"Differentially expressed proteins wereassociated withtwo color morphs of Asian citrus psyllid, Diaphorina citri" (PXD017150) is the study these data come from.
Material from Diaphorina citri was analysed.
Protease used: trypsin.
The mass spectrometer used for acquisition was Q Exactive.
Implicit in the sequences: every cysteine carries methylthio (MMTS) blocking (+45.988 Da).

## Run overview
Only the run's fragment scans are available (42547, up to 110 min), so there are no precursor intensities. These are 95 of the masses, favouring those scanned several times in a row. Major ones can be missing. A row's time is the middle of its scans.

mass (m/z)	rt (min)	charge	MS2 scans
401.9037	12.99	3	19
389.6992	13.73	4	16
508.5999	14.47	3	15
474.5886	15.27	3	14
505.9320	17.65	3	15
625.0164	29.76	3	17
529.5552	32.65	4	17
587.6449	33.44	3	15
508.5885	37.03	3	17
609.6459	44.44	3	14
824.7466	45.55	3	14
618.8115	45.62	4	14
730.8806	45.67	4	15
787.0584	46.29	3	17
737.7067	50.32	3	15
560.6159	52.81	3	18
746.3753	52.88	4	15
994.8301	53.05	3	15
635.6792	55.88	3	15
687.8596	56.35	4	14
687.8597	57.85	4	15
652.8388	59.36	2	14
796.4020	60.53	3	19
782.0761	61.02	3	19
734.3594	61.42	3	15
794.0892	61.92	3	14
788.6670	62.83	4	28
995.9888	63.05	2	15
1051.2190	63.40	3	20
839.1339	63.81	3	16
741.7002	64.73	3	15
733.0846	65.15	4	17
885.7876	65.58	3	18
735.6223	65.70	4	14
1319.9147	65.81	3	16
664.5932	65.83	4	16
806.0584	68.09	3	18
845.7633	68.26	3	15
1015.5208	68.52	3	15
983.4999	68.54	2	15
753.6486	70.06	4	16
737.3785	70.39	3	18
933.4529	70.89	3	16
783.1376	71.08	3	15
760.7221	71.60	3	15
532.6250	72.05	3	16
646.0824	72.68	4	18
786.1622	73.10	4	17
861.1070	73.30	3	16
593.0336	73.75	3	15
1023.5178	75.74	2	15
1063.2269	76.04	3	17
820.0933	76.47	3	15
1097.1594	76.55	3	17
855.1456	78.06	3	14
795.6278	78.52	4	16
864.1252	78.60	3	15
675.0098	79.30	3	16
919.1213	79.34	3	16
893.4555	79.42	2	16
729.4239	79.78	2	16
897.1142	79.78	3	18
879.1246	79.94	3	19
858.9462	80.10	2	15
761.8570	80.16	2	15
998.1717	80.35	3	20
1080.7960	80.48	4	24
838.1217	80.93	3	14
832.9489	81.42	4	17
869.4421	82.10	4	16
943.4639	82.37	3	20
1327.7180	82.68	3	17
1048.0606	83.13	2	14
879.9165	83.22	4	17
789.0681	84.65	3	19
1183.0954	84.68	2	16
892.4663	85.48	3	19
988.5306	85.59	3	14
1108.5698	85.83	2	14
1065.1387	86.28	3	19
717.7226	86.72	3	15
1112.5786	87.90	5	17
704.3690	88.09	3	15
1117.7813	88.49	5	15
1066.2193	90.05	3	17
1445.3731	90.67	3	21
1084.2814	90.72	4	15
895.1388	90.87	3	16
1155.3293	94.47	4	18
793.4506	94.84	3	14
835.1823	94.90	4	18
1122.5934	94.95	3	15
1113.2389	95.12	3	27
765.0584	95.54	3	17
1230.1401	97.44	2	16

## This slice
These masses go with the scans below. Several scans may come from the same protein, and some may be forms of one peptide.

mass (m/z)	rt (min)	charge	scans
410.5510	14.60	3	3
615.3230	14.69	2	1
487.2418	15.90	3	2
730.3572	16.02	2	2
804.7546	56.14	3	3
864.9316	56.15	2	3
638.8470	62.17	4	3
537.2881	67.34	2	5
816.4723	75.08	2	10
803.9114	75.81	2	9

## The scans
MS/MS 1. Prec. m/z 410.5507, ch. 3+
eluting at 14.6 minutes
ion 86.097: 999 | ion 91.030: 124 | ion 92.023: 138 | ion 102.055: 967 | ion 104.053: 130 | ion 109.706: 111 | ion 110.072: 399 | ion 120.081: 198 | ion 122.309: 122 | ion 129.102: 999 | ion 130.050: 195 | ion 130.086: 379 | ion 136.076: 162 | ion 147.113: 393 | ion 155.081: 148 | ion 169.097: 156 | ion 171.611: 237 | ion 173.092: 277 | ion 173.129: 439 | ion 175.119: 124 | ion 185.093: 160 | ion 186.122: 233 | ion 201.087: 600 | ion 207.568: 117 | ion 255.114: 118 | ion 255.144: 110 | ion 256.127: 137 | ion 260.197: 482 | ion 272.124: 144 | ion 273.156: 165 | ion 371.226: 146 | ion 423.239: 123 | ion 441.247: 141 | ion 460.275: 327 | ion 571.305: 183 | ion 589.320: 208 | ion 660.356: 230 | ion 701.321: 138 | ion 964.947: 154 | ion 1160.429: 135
Identified fragments: L/I immonium = 86.10 | E immonium = 102.06 | y1-H2O+ = 129.10 | y1-NH3+ = 130.09 | y1+ = 147.11 | b2-NH3+ = 169.10 | internal AE-CO = 173.09 | internal SP = 185.09 | b2+ = 186.12 | internal AE = 201.09 | b3-H2O+ = 255.14 | b3-NH3+ = 256.13 | y2+ = 260.20 | internal AEA = 272.12 | b3+ = 273.16 | y3-H2O+ = 371.23 | b5-H2O+ = 423.24 | b5+ = 441.25 | y4+ = 460.28 | y5-H2O+ = 571.31 | y5+ = 589.32 | y6+ = 660.36
Interpretation: GKSPAEAEAELK (99%)

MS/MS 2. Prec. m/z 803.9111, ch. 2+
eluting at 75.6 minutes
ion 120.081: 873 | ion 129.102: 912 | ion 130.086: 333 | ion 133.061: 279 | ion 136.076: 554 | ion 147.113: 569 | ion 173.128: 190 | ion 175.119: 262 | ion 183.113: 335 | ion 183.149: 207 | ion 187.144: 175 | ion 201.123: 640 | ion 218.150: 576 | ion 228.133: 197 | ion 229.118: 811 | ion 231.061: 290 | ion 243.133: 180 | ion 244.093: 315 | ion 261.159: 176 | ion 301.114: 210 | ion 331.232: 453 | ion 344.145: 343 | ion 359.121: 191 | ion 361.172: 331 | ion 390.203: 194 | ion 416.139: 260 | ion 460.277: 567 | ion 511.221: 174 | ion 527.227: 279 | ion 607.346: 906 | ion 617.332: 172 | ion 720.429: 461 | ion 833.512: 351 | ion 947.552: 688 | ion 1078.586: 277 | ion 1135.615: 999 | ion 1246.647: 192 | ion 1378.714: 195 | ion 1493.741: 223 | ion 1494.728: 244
Identified fragments: F immonium = 120.08 | y1-H2O+ = 129.10 | y1-NH3+ = 130.09 | y1+ = 147.11 | a2+ = 201.12 | y2+ = 218.15 | internal NL = 228.13 | b2+ = 229.12 | internal DD = 231.06 | internal EL = 243.13 | internal DQ = 244.09 | internal LF = 261.16 | internal DQG = 301.11 | y3+ = 331.23 | b3+ = 344.15 | internal DDQ = 359.12 | internal LFE = 390.20 | internal DDQG = 416.14 | y4+ = 460.28 | b5-H2O+ = 511.22 | y5+ = 607.35 | y6+ = 720.43 | y7+ = 833.51 | y8+ = 947.55 | y9+ = 1078.59 | y10+ = 1135.62 | y11-NH3+ = 1246.65 | y12+ = 1378.71 | y13+ = 1493.74
Interpretation: IDDQGMNLLFELAK (99%)

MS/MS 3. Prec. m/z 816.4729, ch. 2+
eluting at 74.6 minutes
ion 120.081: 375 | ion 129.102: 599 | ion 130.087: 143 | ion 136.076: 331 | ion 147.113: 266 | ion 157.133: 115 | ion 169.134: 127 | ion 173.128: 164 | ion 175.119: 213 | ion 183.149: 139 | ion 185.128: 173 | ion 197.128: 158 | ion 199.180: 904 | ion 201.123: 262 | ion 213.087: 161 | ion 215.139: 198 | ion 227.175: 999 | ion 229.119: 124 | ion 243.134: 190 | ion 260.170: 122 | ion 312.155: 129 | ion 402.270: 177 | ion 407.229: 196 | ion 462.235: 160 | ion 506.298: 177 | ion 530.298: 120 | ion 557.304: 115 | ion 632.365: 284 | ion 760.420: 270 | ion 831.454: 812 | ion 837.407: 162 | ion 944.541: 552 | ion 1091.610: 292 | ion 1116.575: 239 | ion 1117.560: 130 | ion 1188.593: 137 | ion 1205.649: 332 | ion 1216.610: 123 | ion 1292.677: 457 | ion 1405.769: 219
Identified fragments: F immonium = 120.08 | y1-H2O+ = 129.10 | y1-NH3+ = 130.09 | y1+ = 147.11 | internal LA-CO = 157.13 | internal LA = 185.13 | a2+ = 199.18 | y2-NH3+ = 201.12 | b2+ = 227.18 | y4+ = 402.27 | y8-H2O++ = 407.23 | internal LSNF = 462.24 | y6+ = 632.37 | y7+ = 760.42 | y8+ = 831.45 | y9+ = 944.54 | y10+ = 1091.61 | y11+ = 1205.65 | y12+ = 1292.68 | y13+ = 1405.77
Interpretation: ILLSNFLAQTEALAK (99%)

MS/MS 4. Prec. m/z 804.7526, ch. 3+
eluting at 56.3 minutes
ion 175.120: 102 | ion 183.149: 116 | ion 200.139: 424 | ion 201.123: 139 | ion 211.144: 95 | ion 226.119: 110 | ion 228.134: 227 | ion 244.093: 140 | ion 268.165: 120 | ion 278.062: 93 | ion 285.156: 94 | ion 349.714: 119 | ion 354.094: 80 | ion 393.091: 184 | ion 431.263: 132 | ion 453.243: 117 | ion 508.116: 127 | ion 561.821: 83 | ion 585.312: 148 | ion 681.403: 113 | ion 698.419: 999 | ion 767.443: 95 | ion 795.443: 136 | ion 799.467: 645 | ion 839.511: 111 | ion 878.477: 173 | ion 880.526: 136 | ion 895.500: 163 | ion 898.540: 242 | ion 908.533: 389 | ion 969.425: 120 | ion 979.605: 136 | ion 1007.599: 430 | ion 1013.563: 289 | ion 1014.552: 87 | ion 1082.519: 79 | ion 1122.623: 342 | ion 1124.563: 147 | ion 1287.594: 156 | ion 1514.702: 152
Identified fragments: internal PI-CO = 183.15 | a2+ = 200.14 | internal LS = 201.12 | internal PI = 211.14 | b2+ = 228.13 | internal QD = 244.09 | internal PAV = 268.17 | internal CQ = 278.06 | internal AVN = 285.16 | y7++ = 349.71 | internal DCQ = 393.09 | y4+ = 431.26 | internal PAVNA = 453.24 | internal DCQD = 508.12 | b10++ = 561.82 | b5+ = 585.31 | y7-NH3+ = 681.40 | y7+ = 698.42 | b7+ = 795.44 | y8+ = 799.47 | y9-H2O+ = 880.53 | y9+ = 898.54 | b8+ = 908.53 | a9+ = 979.61 | b9+ = 1007.60 | y10+ = 1013.56 | b10+ = 1122.62 | b21-H2O++ = 1124.56 | b13+ = 1514.70
Interpretation: NLSNRPILVDCQDVTPAVNAVK (99%)

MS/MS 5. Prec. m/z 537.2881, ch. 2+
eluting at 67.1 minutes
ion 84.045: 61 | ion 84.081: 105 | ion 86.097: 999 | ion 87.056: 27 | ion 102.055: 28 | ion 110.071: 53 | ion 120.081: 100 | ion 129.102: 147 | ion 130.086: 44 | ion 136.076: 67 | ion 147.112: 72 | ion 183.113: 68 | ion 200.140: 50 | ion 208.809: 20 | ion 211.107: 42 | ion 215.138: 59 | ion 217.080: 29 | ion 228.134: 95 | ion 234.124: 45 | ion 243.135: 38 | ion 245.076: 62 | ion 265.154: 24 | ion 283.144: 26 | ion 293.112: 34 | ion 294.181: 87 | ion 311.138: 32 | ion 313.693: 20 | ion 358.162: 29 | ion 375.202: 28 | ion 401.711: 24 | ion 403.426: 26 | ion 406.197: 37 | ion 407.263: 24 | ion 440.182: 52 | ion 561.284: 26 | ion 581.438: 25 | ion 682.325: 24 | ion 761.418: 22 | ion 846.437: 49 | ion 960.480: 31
Identified fragments: E-H2O immonium = 84.05 | K-NH3 immonium = 84.08 | L/I immonium = 86.10 | N immonium = 87.06 | E immonium = 102.06 | F immonium = 120.08 | y1-H2O+ = 129.10 | y1-NH3+ = 130.09 | Y immonium = 136.08 | y1+ = 147.11 | a2+ = 200.14 | b2-NH3+ = 211.11 | internal EL-CO = 215.14 | b2+ = 228.13 | internal EL = 243.14 | internal FY-CO = 283.14 | internal YE = 293.11 | y2+ = 294.18 | internal FY = 311.14 | b3+ = 375.20 | internal YEL = 406.20 | y3+ = 407.26 | internal FYE = 440.18 | y6+ = 846.44 | y7+ = 960.48
Interpretation: INFYELFK (99%)

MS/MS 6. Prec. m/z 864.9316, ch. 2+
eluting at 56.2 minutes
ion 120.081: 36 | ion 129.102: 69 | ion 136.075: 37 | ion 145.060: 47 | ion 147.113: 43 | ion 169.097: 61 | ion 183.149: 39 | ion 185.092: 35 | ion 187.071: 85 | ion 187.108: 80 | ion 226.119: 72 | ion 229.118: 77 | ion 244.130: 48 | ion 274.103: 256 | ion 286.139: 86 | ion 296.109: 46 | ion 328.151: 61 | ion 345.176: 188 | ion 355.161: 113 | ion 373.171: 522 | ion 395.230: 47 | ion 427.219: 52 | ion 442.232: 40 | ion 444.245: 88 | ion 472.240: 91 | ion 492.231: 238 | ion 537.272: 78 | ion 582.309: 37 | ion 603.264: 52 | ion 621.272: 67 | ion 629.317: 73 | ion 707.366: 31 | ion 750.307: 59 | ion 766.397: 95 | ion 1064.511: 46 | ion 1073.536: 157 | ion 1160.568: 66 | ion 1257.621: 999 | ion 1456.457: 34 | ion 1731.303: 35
Identified fragments: y1-H2O+ = 129.10 | internal SG = 145.06 | y1+ = 147.11 | b2-H2O+ = 169.10 | internal PS = 185.09 | internal GE = 187.07 | b2+ = 187.11 | b3-H2O+ = 226.12 | internal EV = 229.12 | b3+ = 244.13 | internal SGE = 274.10 | internal GEV = 286.14 | y2+ = 296.11 | a4+ = 345.18 | b4-H2O+ = 355.16 | b4+ = 373.17 | internal PSPL = 395.23 | a5+ = 444.25 | b5+ = 472.24 | y4+ = 492.23 | y9++ = 537.27 | internal PLLEE = 582.31 | y5-H2O+ = 603.26 | y5+ = 621.27 | y11++ = 629.32 | y9+ = 1073.54 | y10+ = 1160.57 | y11+ = 1257.62
Interpretation: VSGEVPSPLLEEPVCK (99%)

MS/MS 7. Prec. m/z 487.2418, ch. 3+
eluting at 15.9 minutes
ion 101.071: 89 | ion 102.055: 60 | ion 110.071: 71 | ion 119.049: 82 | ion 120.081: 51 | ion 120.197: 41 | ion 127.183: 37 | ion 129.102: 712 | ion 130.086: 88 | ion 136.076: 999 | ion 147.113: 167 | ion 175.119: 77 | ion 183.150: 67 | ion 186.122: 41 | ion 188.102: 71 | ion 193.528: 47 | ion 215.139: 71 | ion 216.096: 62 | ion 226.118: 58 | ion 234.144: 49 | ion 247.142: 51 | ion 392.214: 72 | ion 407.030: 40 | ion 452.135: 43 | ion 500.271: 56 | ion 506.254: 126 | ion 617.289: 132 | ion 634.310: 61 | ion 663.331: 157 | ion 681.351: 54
Identified fragments: Q immonium = 101.07 | E immonium = 102.06 | y1-H2O+ = 129.10 | y1-NH3+ = 130.09 | Y immonium = 136.08 | y1+ = 147.11 | internal NT-CO = 188.10 | internal NT = 216.10 | y2+ = 234.14 | y4+ = 392.21 | b4+ = 500.27 | y5+ = 506.25 | y6-NH3+ = 617.29 | y6+ = 634.31 | b5+ = 663.33
Interpretation: KLEEYYQNTGSK (99%)

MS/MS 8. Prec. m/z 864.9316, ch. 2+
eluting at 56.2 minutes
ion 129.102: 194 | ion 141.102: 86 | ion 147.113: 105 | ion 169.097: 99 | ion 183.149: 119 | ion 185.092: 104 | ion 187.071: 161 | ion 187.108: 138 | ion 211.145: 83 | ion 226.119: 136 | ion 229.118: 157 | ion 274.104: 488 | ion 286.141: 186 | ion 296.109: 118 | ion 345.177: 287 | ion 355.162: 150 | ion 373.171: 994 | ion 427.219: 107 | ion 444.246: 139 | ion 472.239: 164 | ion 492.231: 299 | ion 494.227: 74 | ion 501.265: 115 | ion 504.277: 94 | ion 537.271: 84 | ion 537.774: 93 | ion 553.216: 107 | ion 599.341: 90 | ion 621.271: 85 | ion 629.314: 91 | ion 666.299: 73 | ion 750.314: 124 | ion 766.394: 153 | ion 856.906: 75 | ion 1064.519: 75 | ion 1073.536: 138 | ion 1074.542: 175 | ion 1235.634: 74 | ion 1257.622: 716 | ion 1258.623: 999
The same precursor as scan 6 and at about the same time. The peaks in common include scan 6's y1+, y2+, y4+, y5+, y9+, y9++, y11+ and y11++.
Identified fragments: y1-H2O+ = 129.10 | y1+ = 147.11 | b2-H2O+ = 169.10 | internal PL-CO = 183.15 | internal PS = 185.09 | internal GE = 187.07 | b2+ = 187.11 | internal PL = 211.15 | b3-H2O+ = 226.12 | internal EV = 229.12 | internal SGE = 274.10 | internal GEV = 286.14 | y2+ = 296.11 | a4+ = 345.18 | b4-H2O+ = 355.16 | b4+ = 373.17 | a5+ = 444.25 | b5+ = 472.24 | y4+ = 492.23 | y9++ = 537.27 | y9++ isotope = 537.77 | y5+ = 621.27 | y11++ = 629.31 | y6+ = 750.31 | y9+ = 1073.54 | y9+ isotope = 1074.54 | y11+ = 1257.62 | y11+ isotope = 1258.62
Interpretation: VSGEVPSPLLEEPVCK (99%)

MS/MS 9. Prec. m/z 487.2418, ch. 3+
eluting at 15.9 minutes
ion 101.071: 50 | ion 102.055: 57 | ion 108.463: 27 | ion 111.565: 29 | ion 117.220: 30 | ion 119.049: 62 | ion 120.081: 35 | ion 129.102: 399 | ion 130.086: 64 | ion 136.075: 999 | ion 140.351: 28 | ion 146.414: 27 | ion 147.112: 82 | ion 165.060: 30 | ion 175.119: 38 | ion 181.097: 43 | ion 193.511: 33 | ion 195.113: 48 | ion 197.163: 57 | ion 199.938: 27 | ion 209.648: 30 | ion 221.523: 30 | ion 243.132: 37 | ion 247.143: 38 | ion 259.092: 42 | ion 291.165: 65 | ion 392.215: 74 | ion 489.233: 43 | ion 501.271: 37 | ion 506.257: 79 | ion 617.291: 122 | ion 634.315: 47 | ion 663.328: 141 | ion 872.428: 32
The same precursor as scan 7 and at about the same time. The peaks in common include scan 7's b5+, y1+, y4+, y5+ and y6+.
Identified fragments: Q immonium = 101.07 | E immonium = 102.06 | y1-H2O+ = 129.10 | y1-NH3+ = 130.09 | Y immonium = 136.08 | y1+ = 147.11 | internal LE = 243.13 | internal EE = 259.09 | y3+ = 291.17 | y4+ = 392.22 | y5-NH3+ = 489.23 | y5+ = 506.26 | y6-NH3+ = 617.29 | y6+ = 634.32 | b5+ = 663.33
Interpretation: KLEEYYQNTGSK (99%)

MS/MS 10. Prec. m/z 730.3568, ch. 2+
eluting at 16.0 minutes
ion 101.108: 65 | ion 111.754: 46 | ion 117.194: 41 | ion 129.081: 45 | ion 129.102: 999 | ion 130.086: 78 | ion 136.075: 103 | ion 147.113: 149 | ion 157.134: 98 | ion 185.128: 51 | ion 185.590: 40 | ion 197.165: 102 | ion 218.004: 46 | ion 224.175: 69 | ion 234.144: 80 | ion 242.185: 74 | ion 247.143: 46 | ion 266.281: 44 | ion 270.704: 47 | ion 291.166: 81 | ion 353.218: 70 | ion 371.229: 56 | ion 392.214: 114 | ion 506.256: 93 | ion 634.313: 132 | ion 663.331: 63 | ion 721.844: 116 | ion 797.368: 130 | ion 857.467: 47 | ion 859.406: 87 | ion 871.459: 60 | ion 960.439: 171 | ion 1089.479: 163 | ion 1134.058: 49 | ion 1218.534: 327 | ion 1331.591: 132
The same neutral mass as scan 7, in a different charge state and at about the same time. Recurring here: scan 7's b5+, y1+, y2+, y4+, y5+ and y6+.
Identified fragments: a1+ = 101.11 | y1-H2O+ = 129.10 | y1-NH3+ = 130.09 | Y immonium = 136.08 | y1+ = 147.11 | b2-H2O+ = 224.18 | y2+ = 234.14 | b2+ = 242.19 | y3+ = 291.17 | b3-H2O+ = 353.22 | b3+ = 371.23 | y4+ = 392.21 | y5+ = 506.26 | y6+ = 634.31 | b5+ = 663.33 | parent-NH3++ = 721.84 | y7+ = 797.37 | y8+ = 960.44 | y9+ = 1089.48 | y10+ = 1218.53 | y11+ = 1331.59
Interpretation: KLEEYYQNTGSK (99%)

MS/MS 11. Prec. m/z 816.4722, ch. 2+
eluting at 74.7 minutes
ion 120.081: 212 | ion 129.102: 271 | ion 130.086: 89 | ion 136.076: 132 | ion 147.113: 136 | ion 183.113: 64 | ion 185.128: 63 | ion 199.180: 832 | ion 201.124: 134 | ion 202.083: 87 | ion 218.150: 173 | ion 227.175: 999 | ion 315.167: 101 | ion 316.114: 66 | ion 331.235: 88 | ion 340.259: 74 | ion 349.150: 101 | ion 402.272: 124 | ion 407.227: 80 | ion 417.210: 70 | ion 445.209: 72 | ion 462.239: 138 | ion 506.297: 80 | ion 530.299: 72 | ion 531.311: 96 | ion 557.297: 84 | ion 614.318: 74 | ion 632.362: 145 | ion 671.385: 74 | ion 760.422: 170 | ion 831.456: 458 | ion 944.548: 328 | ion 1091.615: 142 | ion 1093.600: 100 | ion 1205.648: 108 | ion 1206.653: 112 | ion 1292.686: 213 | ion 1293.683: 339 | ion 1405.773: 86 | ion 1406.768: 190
The same precursor as scan 3 and at about the same time. Recurring here: scan 3's y6+, y7+, y8+, y9+, y10+, y11+, y12+ and y13+.
Identified fragments: F immonium = 120.08 | y1-H2O+ = 129.10 | y1-NH3+ = 130.09 | y1+ = 147.11 | internal LA = 185.13 | a2+ = 199.18 | y2-NH3+ = 201.12 | internal SN = 202.08 | y2+ = 218.15 | b2+ = 227.18 | internal LSN = 315.17 | y3+ = 331.24 | b3+ = 340.26 | internal SNF = 349.15 | y4+ = 402.27 | y8-H2O++ = 407.23 | internal LSNF = 462.24 | y5+ = 531.31 | y6+ = 632.36 | y7+ = 760.42 | y8+ = 831.46 | y9+ = 944.55 | y10+ = 1091.62 | y11+ = 1205.65 | y11+ isotope = 1206.65 | y12+ = 1292.69 | y13+ = 1405.77
Interpretation: ILLSNFLAQTEALAK (99%)

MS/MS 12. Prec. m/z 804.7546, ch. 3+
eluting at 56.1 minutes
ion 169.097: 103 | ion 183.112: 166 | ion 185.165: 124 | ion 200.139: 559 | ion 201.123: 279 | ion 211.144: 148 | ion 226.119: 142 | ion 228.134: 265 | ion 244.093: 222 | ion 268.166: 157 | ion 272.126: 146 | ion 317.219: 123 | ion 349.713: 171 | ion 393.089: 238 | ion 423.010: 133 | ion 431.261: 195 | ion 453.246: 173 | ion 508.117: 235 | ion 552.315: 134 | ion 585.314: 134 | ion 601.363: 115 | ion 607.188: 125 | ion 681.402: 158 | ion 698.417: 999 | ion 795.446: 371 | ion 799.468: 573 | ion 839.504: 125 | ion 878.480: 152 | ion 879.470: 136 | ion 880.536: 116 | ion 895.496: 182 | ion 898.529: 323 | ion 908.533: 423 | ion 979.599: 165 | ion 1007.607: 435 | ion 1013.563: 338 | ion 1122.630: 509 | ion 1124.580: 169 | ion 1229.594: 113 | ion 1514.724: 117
The same precursor as scan 4 and at about the same time. Shared peaks include scan 4's b10+, b13+, y4+, y7+, y7++, y8+, y9+ and y10+.
Identified fragments: internal PA = 169.10 | internal LS-H2O = 183.11 | a2+ = 200.14 | internal LS = 201.12 | internal PI = 211.14 | b2+ = 228.13 | internal QD = 244.09 | internal PAV = 268.17 | y3+ = 317.22 | y7++ = 349.71 | internal DCQ = 393.09 | y4+ = 431.26 | internal PAVNA = 453.25 | internal DCQD = 508.12 | internal PAVNAV = 552.32 | b5+ = 585.31 | y6+ = 601.36 | y7-NH3+ = 681.40 | y7+ = 698.42 | b7+ = 795.45 | y8+ = 799.47 | y9-H2O+ = 880.54 | y9+ = 898.53 | b8+ = 908.53 | a9+ = 979.60 | b9+ = 1007.61 | y10+ = 1013.56 | b10+ = 1122.63 | y11-NH3+ = 1124.58 | b13+ = 1514.72
Interpretation: NLSNRPILVDCQDVTPAVNAVK (99%)

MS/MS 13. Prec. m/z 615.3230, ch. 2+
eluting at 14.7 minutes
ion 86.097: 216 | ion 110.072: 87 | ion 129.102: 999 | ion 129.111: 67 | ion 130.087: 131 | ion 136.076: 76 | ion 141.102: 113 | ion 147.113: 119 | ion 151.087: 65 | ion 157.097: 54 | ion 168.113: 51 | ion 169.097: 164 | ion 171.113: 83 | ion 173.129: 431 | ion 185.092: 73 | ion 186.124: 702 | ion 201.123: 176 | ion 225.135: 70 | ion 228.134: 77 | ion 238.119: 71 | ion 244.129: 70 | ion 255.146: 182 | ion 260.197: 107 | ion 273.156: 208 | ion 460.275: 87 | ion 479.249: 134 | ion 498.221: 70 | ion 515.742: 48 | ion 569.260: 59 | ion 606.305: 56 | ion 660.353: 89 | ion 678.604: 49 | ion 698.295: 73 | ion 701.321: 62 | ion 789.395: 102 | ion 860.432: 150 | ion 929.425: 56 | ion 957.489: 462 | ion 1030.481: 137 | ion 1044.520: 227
Same neutral mass as scan 1, at another charge and at about the same time. The peaks in common include that scan's b2+, b3+, y1+, y2+, y4+ and y6+.
Identified fragments: L/I immonium = 86.10 | y1-H2O+ = 129.10 | y1-NH3+ = 130.09 | y1+ = 147.11 | internal SP-CO = 157.10 | b2-H2O+ = 168.11 | b2-NH3+ = 169.10 | internal SP = 185.09 | b2+ = 186.12 | b3-H2O+ = 255.15 | y2+ = 260.20 | b3+ = 273.16 | y4+ = 460.28 | y9++ = 479.25 | internal PAEAE = 498.22 | internal PAEAEA = 569.26 | y6+ = 660.35 | y7+ = 789.40 | y8+ = 860.43 | y9+ = 957.49 | y10+ = 1044.52
Interpretation: GKSPAEAEAELK (99%)

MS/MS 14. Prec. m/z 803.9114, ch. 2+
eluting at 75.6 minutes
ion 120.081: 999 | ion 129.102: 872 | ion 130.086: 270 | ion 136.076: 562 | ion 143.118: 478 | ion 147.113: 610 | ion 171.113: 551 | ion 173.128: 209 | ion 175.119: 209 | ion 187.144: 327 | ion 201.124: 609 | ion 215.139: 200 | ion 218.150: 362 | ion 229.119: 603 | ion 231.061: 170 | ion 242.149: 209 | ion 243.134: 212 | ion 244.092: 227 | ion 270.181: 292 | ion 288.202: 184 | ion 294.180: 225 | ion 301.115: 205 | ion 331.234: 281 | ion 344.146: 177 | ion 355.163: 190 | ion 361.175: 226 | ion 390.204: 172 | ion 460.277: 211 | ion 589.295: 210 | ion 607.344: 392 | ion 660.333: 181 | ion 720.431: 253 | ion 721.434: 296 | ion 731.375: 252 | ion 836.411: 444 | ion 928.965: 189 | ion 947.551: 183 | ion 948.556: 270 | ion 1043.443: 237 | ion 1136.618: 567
The same precursor as scan 2 and at about the same time. The peaks in common include scan 2's b3+, y1+, y2+, y3+, y4+, y5+, y6+ and y8+.
Identified fragments: F immonium = 120.08 | y1-H2O+ = 129.10 | y1-NH3+ = 130.09 | y1+ = 147.11 | a2+ = 201.12 | y2+ = 218.15 | b2+ = 229.12 | internal DQG = 301.12 | y3+ = 331.23 | b3+ = 344.15 | internal LFE = 390.20 | y4+ = 460.28 | y5+ = 607.34 | y6+ = 720.43 | y8+ = 947.55
Interpretation: IDDQGMNLLFELAK (99%)

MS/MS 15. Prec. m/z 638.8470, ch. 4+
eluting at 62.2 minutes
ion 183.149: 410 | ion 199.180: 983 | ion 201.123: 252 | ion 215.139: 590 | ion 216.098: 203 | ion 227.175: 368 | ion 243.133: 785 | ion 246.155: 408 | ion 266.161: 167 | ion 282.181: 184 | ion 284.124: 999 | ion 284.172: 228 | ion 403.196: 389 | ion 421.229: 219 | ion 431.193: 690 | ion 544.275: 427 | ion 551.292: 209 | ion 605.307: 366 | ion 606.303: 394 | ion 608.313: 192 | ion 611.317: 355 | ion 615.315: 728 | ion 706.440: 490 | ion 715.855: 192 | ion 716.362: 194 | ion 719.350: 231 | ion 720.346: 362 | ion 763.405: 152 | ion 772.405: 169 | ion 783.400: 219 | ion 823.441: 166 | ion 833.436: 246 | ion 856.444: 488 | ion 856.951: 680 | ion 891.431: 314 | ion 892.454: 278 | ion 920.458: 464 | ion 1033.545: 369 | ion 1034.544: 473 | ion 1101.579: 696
Identified fragments: a2+ = 199.18 | b2+ = 227.18 | y2-H2O+ = 266.16 | internal IPA = 282.18 | internal PAD = 284.12 | y2+ = 284.17 | y3+ = 421.23 | internal PADF = 431.19 | internal PADFI = 544.28 | y9++ = 551.29 | y10++ = 608.31 | internal PAISQN = 611.32 | internal PADFIA = 615.32 | y12++ = 715.86 | y12++ isotope = 716.36 | y13++ = 772.41 | y15++ = 856.44 | y15++ isotope = 856.95 | y9+ = 1101.58
Interpretation: LIPADFIAPAISQNPIENNLHHK (90%)

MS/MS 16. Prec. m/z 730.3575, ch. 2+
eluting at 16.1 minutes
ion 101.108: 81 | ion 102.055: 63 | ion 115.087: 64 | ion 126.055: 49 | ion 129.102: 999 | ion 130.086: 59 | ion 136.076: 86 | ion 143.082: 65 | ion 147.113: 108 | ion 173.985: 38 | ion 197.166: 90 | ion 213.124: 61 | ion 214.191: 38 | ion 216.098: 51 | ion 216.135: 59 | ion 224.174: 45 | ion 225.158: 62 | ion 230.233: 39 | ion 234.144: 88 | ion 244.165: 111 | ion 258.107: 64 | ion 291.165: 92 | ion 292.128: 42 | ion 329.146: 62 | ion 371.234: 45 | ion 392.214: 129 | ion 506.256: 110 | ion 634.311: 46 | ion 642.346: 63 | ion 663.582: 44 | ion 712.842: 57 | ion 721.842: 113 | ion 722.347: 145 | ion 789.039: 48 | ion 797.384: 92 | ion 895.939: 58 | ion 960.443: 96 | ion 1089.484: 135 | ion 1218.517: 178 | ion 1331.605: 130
Same precursor as scan 10 and at about the same time. Shared peaks include scan 10's y4+, y5+, y6+, y7+, y8+, y9+, y10+ and y11+.
Identified fragments: a1+ = 101.11 | E immonium = 102.06 | y1-H2O+ = 129.10 | y1-NH3+ = 130.09 | Y immonium = 136.08 | y1+ = 147.11 | a2+ = 214.19 | internal NT = 216.10 | y2-H2O+ = 216.14 | b2-H2O+ = 224.17 | b2-NH3+ = 225.16 | y2+ = 234.14 | y3+ = 291.17 | internal YQ = 292.13 | b3+ = 371.23 | y4+ = 392.21 | y5+ = 506.26 | y6+ = 634.31 | parent-NH3++ = 721.84 | parent-NH3++ isotope = 722.35 | y7+ = 797.38 | y8+ = 960.44 | y9+ = 1089.48 | y10+ = 1218.52 | y11+ = 1331.61
Interpretation: KLEEYYQNTGSK (99%)

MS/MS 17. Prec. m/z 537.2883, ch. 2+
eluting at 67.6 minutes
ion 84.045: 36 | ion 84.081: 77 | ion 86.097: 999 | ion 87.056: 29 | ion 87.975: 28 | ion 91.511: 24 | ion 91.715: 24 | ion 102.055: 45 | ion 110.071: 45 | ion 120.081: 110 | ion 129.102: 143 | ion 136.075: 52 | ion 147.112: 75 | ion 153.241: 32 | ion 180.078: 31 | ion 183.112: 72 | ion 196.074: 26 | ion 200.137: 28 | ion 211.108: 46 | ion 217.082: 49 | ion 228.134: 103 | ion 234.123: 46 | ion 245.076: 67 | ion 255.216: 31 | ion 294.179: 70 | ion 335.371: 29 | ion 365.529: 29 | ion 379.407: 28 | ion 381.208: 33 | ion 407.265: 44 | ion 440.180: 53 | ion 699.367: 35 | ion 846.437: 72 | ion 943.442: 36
The same precursor as scan 5. Shared peaks include scan 5's b2+, y1+, y2+, y3+ and y6+.
Identified fragments: E-H2O immonium = 84.05 | K-NH3 immonium = 84.08 | L/I immonium = 86.10 | N immonium = 87.06 | E immonium = 102.06 | F immonium = 120.08 | y1-H2O+ = 129.10 | Y immonium = 136.08 | y1+ = 147.11 | a2+ = 200.14 | b2-NH3+ = 211.11 | b2+ = 228.13 | y2+ = 294.18 | y3+ = 407.27 | internal FYE = 440.18 | y5+ = 699.37 | y6+ = 846.44 | y7-NH3+ = 943.44
Interpretation: INFYELFK (99%)

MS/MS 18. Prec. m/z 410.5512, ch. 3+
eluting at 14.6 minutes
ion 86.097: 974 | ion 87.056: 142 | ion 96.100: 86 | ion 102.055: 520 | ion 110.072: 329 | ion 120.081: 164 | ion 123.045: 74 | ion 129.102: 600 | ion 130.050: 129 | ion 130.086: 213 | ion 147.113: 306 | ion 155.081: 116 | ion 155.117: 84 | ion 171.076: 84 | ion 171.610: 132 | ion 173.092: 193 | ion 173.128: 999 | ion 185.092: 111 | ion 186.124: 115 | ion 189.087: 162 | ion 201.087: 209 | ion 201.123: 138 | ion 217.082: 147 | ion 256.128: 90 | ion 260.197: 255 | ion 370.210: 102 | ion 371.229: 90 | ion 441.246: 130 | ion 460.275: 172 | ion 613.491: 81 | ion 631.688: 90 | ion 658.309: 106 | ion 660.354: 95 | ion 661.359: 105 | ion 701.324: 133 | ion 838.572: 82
Same neutral mass as scan 13, at another charge and at about the same time. Recurring here: scan 13's b2+, y1+, y2+, y4+ and y6+.
Identified fragments: L/I immonium = 86.10 | E immonium = 102.06 | y1-H2O+ = 129.10 | y1-NH3+ = 130.09 | y1+ = 147.11 | b2+ = 186.12 | b3-NH3+ = 256.13 | y2+ = 260.20 | b4+ = 370.21 | y3-H2O+ = 371.23 | b5+ = 441.25 | y4+ = 460.28 | y6+ = 660.35
Interpretation: GKSPAEAEAELK (99%)

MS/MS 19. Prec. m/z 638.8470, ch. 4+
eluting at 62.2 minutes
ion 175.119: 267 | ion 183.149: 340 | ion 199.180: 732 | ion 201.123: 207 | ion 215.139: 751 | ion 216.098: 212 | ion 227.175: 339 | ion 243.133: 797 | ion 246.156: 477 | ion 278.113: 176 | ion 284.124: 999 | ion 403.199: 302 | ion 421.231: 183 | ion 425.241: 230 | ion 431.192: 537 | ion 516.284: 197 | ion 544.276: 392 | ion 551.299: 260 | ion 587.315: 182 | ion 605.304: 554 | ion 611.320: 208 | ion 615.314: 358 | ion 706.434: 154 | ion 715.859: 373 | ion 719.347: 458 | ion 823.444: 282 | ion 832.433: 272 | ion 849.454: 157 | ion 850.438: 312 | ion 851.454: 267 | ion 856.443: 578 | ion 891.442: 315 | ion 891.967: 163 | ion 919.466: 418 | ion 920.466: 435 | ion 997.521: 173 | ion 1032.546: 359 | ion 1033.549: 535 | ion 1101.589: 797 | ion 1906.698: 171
Same precursor as scan 15 and at about the same time. Recurring here: that scan's b2+, y3+, y9+, y9++, y12++ and y15++.
Identified fragments: a2+ = 199.18 | b2+ = 227.18 | internal PAD = 284.12 | y3+ = 421.23 | internal PADF = 431.19 | internal PADFI = 544.28 | y9++ = 551.30 | internal PADFIA = 615.31 | y12++ = 715.86 | parent+++ = 851.45 | y15++ = 856.44 | y7+ = 891.44 | y16++ = 891.97 | y9+ = 1101.59
Interpretation: LIPADFIAPAISQNPIENNLHHK (90%)

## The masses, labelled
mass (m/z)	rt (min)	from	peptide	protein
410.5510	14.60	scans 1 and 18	GKSPAEAEAELK	Glucose-6-phosphate isomerase (A0A1S3DAU5)
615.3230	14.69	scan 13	GKSPAEAEAELK	Glucose-6-phosphate isomerase (A0A1S3DAU5)
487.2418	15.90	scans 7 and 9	KLEEYYQNTGSK	Glucose-6-phosphate isomerase (A0A1S3DAU5)
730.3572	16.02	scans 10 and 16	KLEEYYQNTGSK	Glucose-6-phosphate isomerase (A0A1S3DAU5)
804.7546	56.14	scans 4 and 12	NLSNRPILVDCQDVTPAVNAVK	Glucose-6-phosphate isomerase (A0A1S3DAU5)
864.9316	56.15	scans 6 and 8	VSGEVPSPLLEEPVCK	Glucose-6-phosphate isomerase (A0A1S3DAU5)
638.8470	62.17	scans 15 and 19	LIPADFIAPAISQNPIENNLHHK	Glucose-6-phosphate isomerase (A0A1S3DAU5)
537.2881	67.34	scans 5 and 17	INFYELFK	Glucose-6-phosphate isomerase (A0A1S3DAU5)
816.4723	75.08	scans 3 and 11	ILLSNFLAQTEALAK	Glucose-6-phosphate isomerase (A0A1S3DAU5)
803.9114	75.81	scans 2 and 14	IDDQGMNLLFELAK	Glucose-6-phosphate isomerase (A0A1S3DAU5)

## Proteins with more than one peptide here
- Scans 1, 2, 3, 4, 5, 6, 7, 8, 9, 10, 11, 12, 13, 14, 15, 16, 17, 18 and 19: 8 peptides of Glucose-6-phosphate isomerase (LOC103514039, A0A1S3DAU5). These scans cover residues 2-37, 68-81, 113-134 and 408-457 of its 560 residues.